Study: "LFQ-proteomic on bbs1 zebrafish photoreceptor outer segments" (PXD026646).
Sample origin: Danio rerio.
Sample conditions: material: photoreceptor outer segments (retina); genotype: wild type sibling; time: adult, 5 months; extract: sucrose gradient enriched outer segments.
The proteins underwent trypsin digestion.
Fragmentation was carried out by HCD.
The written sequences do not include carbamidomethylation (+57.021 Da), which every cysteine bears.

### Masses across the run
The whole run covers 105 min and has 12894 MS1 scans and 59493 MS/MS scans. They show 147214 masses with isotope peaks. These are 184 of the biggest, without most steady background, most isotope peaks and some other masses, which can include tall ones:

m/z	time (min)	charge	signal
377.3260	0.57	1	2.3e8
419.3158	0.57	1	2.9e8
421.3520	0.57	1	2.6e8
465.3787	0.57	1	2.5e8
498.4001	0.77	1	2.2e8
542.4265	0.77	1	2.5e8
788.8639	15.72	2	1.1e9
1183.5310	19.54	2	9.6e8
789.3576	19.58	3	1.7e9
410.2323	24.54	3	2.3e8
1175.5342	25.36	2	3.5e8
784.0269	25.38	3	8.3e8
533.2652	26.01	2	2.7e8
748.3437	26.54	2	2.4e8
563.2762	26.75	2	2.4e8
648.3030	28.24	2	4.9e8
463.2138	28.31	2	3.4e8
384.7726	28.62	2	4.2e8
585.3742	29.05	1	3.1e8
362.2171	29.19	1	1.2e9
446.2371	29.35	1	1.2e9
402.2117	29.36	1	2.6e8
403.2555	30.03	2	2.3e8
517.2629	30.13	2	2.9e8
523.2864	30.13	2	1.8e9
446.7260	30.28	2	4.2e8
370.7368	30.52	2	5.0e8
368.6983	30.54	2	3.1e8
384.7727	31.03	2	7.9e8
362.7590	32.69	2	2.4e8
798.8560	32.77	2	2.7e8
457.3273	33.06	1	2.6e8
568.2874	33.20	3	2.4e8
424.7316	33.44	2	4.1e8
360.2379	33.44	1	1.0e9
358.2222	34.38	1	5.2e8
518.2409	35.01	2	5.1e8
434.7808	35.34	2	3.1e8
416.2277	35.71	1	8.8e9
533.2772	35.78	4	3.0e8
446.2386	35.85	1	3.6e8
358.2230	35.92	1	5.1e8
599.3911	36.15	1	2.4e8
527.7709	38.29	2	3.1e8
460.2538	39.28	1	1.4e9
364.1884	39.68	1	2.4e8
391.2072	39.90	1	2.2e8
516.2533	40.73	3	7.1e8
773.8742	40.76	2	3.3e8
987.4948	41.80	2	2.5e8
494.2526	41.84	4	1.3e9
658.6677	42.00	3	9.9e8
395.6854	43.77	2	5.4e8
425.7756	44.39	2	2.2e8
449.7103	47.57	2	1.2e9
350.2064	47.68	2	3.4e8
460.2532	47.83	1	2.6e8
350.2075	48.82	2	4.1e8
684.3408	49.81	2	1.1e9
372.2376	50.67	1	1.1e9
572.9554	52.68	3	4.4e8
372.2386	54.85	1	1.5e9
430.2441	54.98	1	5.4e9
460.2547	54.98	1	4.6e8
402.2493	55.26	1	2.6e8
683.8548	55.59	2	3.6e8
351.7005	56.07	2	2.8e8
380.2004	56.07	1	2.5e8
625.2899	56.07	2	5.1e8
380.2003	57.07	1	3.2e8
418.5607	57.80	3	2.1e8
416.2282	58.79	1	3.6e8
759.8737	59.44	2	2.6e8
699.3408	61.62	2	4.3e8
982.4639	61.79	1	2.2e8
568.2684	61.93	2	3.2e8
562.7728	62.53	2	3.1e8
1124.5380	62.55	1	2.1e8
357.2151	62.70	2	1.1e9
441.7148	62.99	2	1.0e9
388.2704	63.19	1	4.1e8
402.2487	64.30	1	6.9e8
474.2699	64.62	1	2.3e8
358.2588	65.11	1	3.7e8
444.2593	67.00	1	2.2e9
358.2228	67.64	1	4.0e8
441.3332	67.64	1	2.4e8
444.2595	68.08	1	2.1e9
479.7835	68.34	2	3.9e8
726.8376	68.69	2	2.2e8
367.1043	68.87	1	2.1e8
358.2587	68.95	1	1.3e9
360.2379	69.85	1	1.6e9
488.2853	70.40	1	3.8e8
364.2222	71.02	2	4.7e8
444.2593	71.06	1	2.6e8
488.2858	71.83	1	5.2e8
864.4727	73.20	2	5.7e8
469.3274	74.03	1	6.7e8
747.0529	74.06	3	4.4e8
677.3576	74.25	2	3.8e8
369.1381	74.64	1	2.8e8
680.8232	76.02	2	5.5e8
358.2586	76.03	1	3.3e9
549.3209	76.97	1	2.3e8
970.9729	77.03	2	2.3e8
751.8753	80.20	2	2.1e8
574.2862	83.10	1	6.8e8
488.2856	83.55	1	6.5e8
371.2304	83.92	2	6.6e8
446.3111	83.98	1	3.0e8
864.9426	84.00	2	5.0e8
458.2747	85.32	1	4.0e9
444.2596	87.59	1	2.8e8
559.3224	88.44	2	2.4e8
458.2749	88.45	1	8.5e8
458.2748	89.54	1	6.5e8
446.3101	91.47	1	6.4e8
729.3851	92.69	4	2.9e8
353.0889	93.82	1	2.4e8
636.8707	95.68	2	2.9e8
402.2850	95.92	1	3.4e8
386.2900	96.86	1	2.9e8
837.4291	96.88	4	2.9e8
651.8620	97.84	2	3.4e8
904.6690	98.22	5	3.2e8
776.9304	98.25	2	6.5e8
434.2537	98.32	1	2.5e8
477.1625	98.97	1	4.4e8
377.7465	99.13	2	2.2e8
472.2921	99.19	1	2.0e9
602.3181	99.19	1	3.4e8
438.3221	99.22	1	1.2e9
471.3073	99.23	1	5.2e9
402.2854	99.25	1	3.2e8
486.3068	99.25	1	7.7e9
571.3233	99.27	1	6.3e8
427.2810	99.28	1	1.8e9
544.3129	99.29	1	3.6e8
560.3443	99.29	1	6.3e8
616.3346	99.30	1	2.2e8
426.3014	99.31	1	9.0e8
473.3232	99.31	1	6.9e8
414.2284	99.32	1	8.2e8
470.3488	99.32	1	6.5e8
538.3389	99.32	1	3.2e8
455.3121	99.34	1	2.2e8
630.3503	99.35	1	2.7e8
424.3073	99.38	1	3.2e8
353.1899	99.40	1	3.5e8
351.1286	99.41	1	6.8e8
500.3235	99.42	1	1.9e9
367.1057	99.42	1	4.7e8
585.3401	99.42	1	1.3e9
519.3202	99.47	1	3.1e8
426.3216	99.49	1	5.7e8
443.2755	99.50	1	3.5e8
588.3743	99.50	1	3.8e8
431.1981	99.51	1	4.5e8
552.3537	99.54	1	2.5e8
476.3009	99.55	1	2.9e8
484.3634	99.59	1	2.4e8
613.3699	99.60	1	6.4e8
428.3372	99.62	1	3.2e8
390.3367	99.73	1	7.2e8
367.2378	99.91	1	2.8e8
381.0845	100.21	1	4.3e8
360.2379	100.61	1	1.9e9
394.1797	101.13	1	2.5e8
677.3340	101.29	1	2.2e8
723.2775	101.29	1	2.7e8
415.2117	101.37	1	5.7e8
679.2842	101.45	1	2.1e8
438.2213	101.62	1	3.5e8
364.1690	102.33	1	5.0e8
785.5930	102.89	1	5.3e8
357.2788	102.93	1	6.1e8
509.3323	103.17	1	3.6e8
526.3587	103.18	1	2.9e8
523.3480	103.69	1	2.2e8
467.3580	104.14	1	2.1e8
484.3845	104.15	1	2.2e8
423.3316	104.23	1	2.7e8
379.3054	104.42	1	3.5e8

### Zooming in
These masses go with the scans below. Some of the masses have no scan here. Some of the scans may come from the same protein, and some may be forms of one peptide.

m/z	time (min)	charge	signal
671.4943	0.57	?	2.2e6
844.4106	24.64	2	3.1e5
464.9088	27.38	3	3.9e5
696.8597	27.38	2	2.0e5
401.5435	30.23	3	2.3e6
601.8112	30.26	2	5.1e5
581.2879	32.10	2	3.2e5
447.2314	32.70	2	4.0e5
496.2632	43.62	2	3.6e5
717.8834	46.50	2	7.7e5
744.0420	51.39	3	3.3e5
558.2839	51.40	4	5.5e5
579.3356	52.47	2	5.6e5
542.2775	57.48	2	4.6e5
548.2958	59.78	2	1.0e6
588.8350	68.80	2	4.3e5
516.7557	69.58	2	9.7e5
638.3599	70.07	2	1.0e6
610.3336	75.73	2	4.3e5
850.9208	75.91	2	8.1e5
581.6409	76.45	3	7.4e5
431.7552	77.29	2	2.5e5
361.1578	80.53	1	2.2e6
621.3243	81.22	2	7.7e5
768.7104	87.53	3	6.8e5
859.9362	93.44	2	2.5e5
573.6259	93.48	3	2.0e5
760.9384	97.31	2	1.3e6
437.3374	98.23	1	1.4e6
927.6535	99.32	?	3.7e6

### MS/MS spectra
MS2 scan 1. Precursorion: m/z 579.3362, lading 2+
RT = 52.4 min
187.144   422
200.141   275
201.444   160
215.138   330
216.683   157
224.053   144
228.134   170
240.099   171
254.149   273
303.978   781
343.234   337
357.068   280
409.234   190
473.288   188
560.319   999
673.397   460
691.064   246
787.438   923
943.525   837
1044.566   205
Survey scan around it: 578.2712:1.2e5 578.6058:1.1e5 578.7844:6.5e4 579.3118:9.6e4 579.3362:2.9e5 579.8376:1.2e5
Candidate: LTGVNISQVAR
Probability: 0.99
From: Flotillin (flot1a, F1QEW4)
Fragment annotation: 187.144 a2, 215.138 b2, 228.134 int. NI, 254.149 b3-H2O, 473.288 y4, 560.319 y5, 673.397 y6, 787.438 y7, 943.525 y9, 1044.566 y10

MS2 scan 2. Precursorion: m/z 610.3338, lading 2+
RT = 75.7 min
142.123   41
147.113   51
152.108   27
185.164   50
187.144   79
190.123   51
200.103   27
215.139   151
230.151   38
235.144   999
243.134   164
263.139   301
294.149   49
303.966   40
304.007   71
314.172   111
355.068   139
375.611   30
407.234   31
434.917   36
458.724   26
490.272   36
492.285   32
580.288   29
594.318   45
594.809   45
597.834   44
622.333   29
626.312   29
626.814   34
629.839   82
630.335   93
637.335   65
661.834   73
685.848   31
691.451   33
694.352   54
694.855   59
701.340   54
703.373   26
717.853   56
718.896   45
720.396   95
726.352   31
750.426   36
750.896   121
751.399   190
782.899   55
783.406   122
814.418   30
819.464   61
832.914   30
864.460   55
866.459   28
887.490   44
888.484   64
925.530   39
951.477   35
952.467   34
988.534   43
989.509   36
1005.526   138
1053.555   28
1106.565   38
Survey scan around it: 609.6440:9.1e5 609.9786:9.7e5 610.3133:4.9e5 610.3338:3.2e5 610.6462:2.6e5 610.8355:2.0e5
Candidate: LTGEVLDIMTK
Probability: 0.90
From: Flotillin (flot1a, F1QEW4)
Fragment annotation: 147.113 y1, 187.144 a2, 215.139 b2, 230.151 y2-H2O, 492.285 y4, 703.373 y6-NH3, 720.396 y6, 819.464 y7, 1005.526 y9, 1106.565 y10

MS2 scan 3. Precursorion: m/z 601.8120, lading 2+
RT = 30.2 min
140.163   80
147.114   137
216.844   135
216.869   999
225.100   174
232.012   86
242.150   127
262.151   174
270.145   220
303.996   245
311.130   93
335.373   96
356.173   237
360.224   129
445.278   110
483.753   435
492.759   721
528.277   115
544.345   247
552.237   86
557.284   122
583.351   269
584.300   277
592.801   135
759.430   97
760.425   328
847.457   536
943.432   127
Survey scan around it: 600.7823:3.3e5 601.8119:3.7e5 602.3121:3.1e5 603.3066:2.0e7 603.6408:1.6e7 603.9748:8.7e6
Candidate: FAHSTDVGAGLK
Probability: 0.99
From: Protein disulfide-isomerase (pdia7, Q6NXB9)
Fragment annotation: 147.114 y1, 225.100 int. HS, 242.150 int. AGL, 356.173 b3, 445.278 y5, 483.753 y10-H2O(2+), 492.759 y10(2+), 528.277 y11(2+), 544.345 y6, 592.801 precursor-H2O(2+), 760.425 y8, 847.457 y9, 943.432 b10

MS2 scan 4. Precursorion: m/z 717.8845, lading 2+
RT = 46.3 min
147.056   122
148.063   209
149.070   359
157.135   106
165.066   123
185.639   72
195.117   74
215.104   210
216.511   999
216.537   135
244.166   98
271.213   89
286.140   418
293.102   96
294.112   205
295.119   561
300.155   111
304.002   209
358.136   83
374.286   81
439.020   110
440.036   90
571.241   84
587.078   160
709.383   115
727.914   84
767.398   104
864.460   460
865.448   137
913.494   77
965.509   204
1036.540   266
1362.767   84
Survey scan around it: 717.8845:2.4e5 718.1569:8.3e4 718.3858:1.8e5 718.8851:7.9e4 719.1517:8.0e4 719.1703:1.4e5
Candidate: VDAIATPHLDGTPK
Probability: 0.99
From: Large ribosomal subunit protein bL12m (mrpl12, X1WHQ5)
Fragment annotation: 215.104 b2, 244.166 y2, 286.140 b3, 300.155 int. DAI, 709.383 precursor-NH3(2+), 767.398 y7, 864.460 y8, 965.509 y9, 1036.540 y10

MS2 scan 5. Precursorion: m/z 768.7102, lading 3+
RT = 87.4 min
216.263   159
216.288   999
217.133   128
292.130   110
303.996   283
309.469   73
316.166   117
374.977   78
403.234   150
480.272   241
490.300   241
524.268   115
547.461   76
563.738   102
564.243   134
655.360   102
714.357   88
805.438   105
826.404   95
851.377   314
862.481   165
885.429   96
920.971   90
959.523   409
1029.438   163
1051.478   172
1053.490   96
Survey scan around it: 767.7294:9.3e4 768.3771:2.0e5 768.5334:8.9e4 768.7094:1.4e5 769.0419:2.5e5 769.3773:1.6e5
Candidate: YQVEHENEPFAPGPAFPFVK as its M+1 isotope
Probability: 0.90
From: 5'-nucleotidase, cytosolic IAa (nt5c1aa, A0A286Y9C9)
Fragment annotation: 292.130 b2, 316.166 int. PFA, 403.234 y7(2+), 480.272 y9(2+), 490.300 y4, 563.738 b9(2+), 564.243 b9(2+) M+1, 862.481 y8, 959.523 y9, 1029.438 b8

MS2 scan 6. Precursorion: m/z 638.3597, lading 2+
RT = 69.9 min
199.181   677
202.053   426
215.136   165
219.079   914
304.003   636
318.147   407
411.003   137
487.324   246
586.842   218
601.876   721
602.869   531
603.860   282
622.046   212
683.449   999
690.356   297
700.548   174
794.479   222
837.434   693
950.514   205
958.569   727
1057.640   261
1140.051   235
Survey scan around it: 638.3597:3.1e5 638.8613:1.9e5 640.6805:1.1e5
Candidate: AM[+15.9949]VFQPVVQLK
Probability: 0.90
From: ATP-dependent 6-phosphofructokinase (pfkpa, A0AB32TIC1)
Fragment annotation: 219.079 b2, 318.147 b3, 487.324 y4, 683.449 y6, 794.479 y7-NH3, 958.569 y8, 1057.640 y9

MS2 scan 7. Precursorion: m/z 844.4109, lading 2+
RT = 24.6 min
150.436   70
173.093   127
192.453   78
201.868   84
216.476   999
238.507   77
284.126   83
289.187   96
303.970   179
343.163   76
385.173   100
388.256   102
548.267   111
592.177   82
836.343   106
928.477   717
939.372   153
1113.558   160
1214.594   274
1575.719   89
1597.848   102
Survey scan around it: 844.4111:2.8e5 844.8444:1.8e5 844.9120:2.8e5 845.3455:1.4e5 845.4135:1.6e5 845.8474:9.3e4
Candidate: TAETATGQPAENEVAAK
Probability: 0.90
From: Novel protein similar to human proliferation-associated 2G4 protein (PA2G4) (pa2g4a, Q8AW82)
Fragment annotation: 173.093 b2, 284.126 b3-H2O, 289.187 y3, 343.163 int. NEV, 385.173 b4-H2O, 388.256 y4, 928.477 y9, 1113.558 y11, 1214.594 y12

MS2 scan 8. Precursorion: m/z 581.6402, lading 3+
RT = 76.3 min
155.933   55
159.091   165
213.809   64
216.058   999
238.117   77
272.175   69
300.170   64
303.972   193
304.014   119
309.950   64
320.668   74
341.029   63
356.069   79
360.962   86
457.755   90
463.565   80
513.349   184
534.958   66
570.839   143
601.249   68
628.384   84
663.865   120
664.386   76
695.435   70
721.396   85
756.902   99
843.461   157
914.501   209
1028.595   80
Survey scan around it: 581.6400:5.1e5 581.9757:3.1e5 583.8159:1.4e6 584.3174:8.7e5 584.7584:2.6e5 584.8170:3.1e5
Candidate: ETADWLLANTDIRPK
Probability: 0.99
From: Purine nucleoside phosphorylase (pnp6, Q1LWJ1)
Fragment annotation: 159.091 immonium W, 457.755 y8(2+), 513.349 y4, 570.839 y10(2+), 628.384 y5, 721.396 y12(2+), 756.902 y13(2+), 843.461 y7, 914.501 y8

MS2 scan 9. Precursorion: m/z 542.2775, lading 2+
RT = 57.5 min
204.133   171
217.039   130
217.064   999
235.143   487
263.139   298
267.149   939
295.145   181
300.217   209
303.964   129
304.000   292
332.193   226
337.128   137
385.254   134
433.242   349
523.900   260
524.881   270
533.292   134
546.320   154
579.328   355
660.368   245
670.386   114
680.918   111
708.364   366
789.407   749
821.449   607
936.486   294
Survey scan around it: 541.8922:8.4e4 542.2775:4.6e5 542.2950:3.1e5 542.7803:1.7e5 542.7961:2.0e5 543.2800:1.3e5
Candidate: FFENLTGAGK
Probability: 0.99
From: ATP-dependent 6-phosphofructokinase (pfkpa, A0AB32TIC1)
Fragment annotation: 204.133 y2, 267.149 a2, 295.145 b2, 332.193 y4, 433.242 y5, 546.320 y6, 660.368 y7, 789.407 y8, 936.486 y9

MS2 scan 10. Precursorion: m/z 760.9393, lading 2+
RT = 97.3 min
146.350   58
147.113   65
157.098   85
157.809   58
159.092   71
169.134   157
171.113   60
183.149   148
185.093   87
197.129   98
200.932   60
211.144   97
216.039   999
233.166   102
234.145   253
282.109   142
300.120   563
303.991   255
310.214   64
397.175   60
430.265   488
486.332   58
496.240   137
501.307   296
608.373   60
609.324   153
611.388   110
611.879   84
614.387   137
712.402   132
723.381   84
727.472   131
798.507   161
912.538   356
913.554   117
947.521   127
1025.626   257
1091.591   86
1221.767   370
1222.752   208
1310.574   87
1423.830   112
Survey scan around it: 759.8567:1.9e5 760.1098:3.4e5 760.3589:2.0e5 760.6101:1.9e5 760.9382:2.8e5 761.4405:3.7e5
Candidate: unidentified

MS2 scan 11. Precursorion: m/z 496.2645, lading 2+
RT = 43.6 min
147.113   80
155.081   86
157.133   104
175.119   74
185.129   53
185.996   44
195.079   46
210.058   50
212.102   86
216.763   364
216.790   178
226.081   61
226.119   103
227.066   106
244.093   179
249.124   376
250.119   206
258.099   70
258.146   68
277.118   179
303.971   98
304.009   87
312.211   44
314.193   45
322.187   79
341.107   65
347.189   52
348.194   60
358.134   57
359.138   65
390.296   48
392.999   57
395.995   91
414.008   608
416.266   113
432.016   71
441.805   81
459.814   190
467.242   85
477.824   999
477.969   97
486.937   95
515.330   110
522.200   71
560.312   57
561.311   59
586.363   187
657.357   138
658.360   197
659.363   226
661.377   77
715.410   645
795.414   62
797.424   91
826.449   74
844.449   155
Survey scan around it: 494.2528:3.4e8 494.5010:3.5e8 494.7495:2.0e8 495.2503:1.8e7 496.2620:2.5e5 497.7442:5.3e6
Candidate: FEEAVQLR
Probability: 0.99
From: ATP-dependent 6-phosphofructokinase (pfkpa, A0AB32TIC1)
Fragment annotation: 175.119 y1, 249.124 a2, 277.118 b2, 416.266 y3, 515.330 y4, 586.363 y5, 715.410 y6, 826.449 y7-H2O, 844.449 y7

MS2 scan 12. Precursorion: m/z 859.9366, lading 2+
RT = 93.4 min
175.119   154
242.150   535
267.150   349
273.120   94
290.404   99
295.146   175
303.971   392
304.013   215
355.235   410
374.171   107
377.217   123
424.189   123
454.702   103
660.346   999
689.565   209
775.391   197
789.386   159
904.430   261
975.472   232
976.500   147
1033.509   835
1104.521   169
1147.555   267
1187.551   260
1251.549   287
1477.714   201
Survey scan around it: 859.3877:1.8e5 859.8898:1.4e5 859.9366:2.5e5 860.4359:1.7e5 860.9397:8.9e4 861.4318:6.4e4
Candidate: LQLIM[+15.9949]EAEAEAESIR
Probability: 0.99
From: Flotillin (flot1a, F1QEW4)
Fragment annotation: 175.119 y1, 242.150 b2, 355.235 b3, 775.391 y7, 904.430 y8, 975.472 y9, 1104.521 y10, 1187.551 y11-CH4SO, 1251.549 y11, 1477.714 y13
Probable co-eluting peptide: FFEM[+15.9949]NPFEPWTTR (2+), giving 295.146 b2, 424.189 b3, 660.346 y5, 789.386 y6, 1033.509 y8, 1147.555 y9

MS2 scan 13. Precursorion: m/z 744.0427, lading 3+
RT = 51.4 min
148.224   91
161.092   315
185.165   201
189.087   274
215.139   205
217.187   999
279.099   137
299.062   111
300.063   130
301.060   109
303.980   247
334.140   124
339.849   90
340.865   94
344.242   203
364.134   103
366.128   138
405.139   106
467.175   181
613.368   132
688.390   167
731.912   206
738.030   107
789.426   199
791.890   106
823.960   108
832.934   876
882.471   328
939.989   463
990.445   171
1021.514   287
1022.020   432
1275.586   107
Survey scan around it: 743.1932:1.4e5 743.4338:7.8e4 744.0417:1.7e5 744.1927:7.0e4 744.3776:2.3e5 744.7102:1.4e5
Candidate: TSYDVSDSGQLEHVVVNRPK
Probability: 0.90
From: ATP-dependent 6-phosphofructokinase (pfkpa, A0AB32TIC1)
Fragment annotation: 161.092 a2, 189.087 b2, 279.099 int. YD, 334.140 b3-H2O, 366.128 int. SYD, 467.175 b4, 613.368 y5, 688.390 y12(2+), 731.912 y13(2+), 738.030 precursor-H2O(3+), 789.426 y14(2+), 832.934 y15(2+), 882.471 y16(2+), 939.989 y17(2+), 1021.514 y18(2+), 1022.020 y18(2+) M+1

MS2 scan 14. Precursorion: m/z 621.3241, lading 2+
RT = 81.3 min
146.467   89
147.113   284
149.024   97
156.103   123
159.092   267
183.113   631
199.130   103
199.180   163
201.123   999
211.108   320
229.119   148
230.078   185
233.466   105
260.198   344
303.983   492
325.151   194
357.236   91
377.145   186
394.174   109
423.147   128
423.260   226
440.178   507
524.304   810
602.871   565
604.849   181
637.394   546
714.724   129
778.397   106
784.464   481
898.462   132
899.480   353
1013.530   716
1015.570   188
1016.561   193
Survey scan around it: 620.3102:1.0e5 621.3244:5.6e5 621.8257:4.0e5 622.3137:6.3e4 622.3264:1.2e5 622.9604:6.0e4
Candidate: EVNDFITYLK
Probability: 0.99
From: Protein disulfide-isomerase (pdia7, Q6NXB9)
Fragment annotation: 147.113 y1, 201.123 a2, 211.108 b2-H2O, 229.119 b2, 230.078 int. ND, 260.198 y2, 325.151 b3-H2O, 377.145 int. NDF, 423.260 y3, 440.178 b4-H2O, 524.304 y4, 637.394 y5, 784.464 y6, 899.480 y7, 1013.530 y8

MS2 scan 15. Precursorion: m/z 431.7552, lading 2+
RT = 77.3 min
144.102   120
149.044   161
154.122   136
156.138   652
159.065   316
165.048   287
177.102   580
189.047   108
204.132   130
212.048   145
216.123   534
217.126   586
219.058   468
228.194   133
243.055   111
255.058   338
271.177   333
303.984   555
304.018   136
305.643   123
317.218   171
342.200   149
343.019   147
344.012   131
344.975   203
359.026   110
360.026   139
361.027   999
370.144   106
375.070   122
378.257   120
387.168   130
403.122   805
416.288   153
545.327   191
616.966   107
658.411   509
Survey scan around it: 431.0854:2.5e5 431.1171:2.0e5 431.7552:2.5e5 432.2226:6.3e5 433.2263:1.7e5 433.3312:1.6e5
Candidate: GFLEVLGK
Probability: 0.99
From: 5'-nucleotidase, cytosolic IAa (nt5c1aa, A0A286Y9C9)
Fragment annotation: 177.102 a2, 204.132 y2, 317.218 y3, 416.288 y4, 545.327 y5, 658.411 y6

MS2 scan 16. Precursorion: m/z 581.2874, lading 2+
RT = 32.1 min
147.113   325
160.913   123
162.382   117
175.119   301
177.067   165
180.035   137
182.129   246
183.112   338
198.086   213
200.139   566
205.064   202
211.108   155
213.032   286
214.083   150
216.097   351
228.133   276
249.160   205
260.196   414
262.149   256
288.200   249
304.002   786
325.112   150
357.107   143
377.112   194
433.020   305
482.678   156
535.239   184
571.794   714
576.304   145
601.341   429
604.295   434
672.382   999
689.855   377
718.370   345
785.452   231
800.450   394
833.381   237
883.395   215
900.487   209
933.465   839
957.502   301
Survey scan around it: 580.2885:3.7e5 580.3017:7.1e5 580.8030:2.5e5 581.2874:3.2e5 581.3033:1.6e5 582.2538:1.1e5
Candidate: M[+15.9949]GGDIANQALR
Probability: 0.99
From: Novel protein similar to human proliferation-associated 2G4 protein (PA2G4) (pa2g4a, Q8AW82)
Fragment annotation: 175.119 y1, 177.067 a2, 198.086 b3-CH4SO, 205.064 b2, 288.200 y2, 377.112 b4, 601.341 y5, 672.382 y6, 785.452 y7, 900.487 y8, 957.502 y9

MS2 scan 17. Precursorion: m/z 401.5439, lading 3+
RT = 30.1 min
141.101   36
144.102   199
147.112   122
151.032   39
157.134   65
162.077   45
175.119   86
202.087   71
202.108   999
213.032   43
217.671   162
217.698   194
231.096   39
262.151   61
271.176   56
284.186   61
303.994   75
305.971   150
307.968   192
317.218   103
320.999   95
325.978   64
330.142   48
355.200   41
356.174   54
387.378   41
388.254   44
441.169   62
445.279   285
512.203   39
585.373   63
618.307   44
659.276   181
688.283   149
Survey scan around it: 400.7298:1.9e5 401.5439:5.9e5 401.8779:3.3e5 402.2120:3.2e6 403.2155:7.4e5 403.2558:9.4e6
The same neutral mass as scan 3, at another charge and at about the same time. The peaks in common include scan 3's b3, y1 and y5.
Candidate: FAHSTDVGAGLK
Probability: 0.99
From: Protein disulfide-isomerase (pdia7, Q6NXB9)
Fragment annotation: 147.112 y1, 317.218 y3, 330.142 b6(2+), 356.174 b3, 388.254 y4, 441.169 int. HSTD, 445.279 y5, 659.276 b6

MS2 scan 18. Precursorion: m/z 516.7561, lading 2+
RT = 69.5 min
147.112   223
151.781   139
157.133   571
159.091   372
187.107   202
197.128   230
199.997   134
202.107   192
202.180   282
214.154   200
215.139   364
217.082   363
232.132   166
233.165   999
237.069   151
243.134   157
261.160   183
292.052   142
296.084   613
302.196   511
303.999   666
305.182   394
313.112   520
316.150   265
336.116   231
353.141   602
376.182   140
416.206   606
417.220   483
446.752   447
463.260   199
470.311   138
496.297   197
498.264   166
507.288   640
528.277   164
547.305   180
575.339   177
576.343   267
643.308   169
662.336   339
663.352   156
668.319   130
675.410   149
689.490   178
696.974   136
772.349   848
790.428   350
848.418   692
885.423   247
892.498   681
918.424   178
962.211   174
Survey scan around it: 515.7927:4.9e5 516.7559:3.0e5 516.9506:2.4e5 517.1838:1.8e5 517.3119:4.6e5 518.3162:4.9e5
Candidate: FLEDYFAK
Probability: 0.98
From: Protein disulfide-isomerase (pdia7, Q6NXB9)
Fragment annotation: 147.112 y1, 233.165 a2, 261.160 b2, 528.277 y4, 643.308 y5, 772.349 y6, 885.423 y7

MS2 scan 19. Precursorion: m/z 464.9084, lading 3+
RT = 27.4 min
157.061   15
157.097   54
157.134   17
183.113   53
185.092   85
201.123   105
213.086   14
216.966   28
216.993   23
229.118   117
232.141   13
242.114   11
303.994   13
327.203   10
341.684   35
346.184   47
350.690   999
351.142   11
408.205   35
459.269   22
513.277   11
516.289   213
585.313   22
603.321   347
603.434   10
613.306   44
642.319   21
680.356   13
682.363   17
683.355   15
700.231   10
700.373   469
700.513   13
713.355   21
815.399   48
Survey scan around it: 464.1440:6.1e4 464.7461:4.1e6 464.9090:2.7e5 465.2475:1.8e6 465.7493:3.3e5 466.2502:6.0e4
Candidate: VRGEAEAYAVEAK
Probability: 0.90
From: Flotillin (flot1a, F1QEW4)
Fragment annotation: 201.123 y2-NH3, 513.277 b5, 642.319 b6, 680.356 y6, 713.355 b7

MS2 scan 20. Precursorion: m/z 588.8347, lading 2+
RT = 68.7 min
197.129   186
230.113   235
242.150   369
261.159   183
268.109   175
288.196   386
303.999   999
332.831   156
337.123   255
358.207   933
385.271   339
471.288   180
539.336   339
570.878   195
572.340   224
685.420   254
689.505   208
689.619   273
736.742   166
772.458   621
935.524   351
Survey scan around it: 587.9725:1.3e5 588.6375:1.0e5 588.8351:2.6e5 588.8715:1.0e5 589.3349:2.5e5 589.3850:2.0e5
Candidate: AGLYSITLPNK
Probability: 0.99
From: Very-long-chain (3R)-3-hydroxyacyl-CoA dehydratase (hacd2, A0A8M1PG07)
Fragment annotation: 242.150 b3, 261.159 y2, 358.207 y3, 471.288 y4, 572.340 y5, 685.420 y6, 772.458 y7, 935.524 y8

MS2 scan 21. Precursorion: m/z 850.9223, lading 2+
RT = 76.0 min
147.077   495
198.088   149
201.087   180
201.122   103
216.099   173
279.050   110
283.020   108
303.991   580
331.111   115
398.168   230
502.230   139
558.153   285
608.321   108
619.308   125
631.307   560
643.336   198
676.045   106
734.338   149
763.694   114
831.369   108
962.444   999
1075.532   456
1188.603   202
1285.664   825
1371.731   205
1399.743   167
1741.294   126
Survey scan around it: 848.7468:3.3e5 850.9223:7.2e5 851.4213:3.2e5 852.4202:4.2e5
Candidate: EATNPLILDDSRDEL
Probability: 0.99
From: Protein disulfide-isomerase (pdia7, Q6NXB9)
Fragment annotation: 198.088 int. TN-H2O, 201.087 b2, 216.099 int. TN, 398.168 b4-H2O, 619.308 y5, 643.336 y11(2+), 734.338 y6, 962.444 y8, 1075.532 y9, 1188.603 y10, 1285.664 y11

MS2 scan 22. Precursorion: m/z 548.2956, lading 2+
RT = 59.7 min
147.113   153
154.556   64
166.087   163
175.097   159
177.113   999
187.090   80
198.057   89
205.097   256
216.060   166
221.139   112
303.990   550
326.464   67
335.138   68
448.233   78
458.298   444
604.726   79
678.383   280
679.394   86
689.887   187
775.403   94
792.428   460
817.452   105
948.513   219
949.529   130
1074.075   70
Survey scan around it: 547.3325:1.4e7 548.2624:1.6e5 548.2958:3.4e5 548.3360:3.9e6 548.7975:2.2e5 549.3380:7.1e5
Candidate: FGVNGYPTLK
Probability: 0.99
From: Protein disulfide-isomerase (pdia7, Q6NXB9)
Fragment annotation: 147.113 y1, 205.097 b2, 335.138 int. NGY, 458.298 y4, 678.383 y6, 775.403 y7-NH3, 792.428 y7, 948.513 y9

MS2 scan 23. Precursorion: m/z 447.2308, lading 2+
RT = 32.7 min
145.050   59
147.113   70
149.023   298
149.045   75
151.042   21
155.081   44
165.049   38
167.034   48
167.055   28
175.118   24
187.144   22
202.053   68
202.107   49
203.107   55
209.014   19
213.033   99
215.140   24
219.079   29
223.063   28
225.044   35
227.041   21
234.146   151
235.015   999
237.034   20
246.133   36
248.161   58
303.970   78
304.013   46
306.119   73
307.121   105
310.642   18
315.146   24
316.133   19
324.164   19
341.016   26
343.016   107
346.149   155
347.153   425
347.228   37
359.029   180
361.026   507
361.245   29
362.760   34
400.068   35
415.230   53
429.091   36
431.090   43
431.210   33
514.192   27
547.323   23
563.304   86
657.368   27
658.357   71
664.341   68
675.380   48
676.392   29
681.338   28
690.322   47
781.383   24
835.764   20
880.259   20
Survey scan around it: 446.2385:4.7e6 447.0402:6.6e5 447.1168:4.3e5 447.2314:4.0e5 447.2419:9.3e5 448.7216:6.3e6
Candidate: AM[+15.9949]QWITK
Probability: 0.90
From: ATP-dependent 6-phosphofructokinase (pfkpa, A0AB32TIC1)
Fragment annotation: 147.113 y1, 155.081 b2-CH4SO, 219.079 b2, 248.161 y2, 361.245 y3, 415.230 precursor-CH4SO(2+), 547.323 y4, 657.368 y5-H2O, 658.357 y5-NH3, 675.380 y5

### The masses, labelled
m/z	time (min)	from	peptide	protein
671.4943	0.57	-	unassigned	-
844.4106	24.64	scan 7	TAETATGQPAENEVAAK	pa2g4a
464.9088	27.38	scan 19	VRGEAEAYAVEAK	flot1a
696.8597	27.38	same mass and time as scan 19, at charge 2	VRGEAEAYAVEAK	flot1a
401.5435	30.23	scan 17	FAHSTDVGAGLK	pdia7
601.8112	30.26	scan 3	FAHSTDVGAGLK	pdia7
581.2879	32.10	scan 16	M[+15.9949]GGDIANQALR	pa2g4a
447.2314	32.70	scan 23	AM[+15.9949]QWITK	pfkpa
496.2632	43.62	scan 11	FEEAVQLR	pfkpa
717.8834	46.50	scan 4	VDAIATPHLDGTPK	mrpl12
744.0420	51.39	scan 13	TSYDVSDSGQLEHVVVNRPK	pfkpa
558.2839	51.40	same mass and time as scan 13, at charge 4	TSYDVSDSGQLEHVVVNRPK	pfkpa
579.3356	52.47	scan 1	LTGVNISQVAR	flot1a
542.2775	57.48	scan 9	FFENLTGAGK	pfkpa
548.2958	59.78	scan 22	FGVNGYPTLK	pdia7
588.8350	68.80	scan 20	AGLYSITLPNK	hacd2
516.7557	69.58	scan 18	FLEDYFAK	pdia7
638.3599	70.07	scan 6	AM[+15.9949]VFQPVVQLK	pfkpa
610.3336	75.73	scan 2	LTGEVLDIMTK	flot1a
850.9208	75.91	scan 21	EATNPLILDDSRDEL	pdia7
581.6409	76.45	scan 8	ETADWLLANTDIRPK	pnp6
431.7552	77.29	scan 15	GFLEVLGK	nt5c1aa
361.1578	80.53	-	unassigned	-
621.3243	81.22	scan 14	EVNDFITYLK	pdia7
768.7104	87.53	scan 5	YQVEHENEPFAPGPAFPFVK as its M+1 isotope	nt5c1aa
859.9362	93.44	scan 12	LQLIM[+15.9949]EAEAEAESIR	flot1a
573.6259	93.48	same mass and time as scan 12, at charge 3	LQLIM[+15.9949]EAEAEAESIR	flot1a
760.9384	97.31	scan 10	unassigned	-
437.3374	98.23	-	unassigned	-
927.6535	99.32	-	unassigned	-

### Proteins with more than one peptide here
- Scans 1, 2, 12 and 19: 4 peptides of Flotillin (flot1a, F1QEW4). These scans cover residues 303-330, 393-403 and 411-421 of its 423 residues.
- Scans 3, 14, 17, 18, 21 and 22: 5 peptides of Protein disulfide-isomerase (pdia7, Q6NXB9). These scans cover residues 87-96, 176-187, 343-350, 463-472 and 474-488 of its 488 residues.
- Scans 5 and 15: 2 peptides of 5'-nucleotidase, cytosolic IAa (nt5c1aa, A0A286Y9C9). These scans cover residues 101-120 and 271-278 of its 384 residues.
- Scans 6, 9, 11, 13 and 23: 5 peptides of ATP-dependent 6-phosphofructokinase (pfkpa, A0AB32TIC1). These scans cover residues 9-18, 369-376, 737-743, 771-781 and 811-830 of its 838 residues.
- Scans 7 and 16: 2 peptides of Novel protein similar to human proliferation-associated 2G4 protein (PA2G4) (pa2g4a, Q8AW82). These scans cover residues 22-32 and 376-392 of its 392 residues.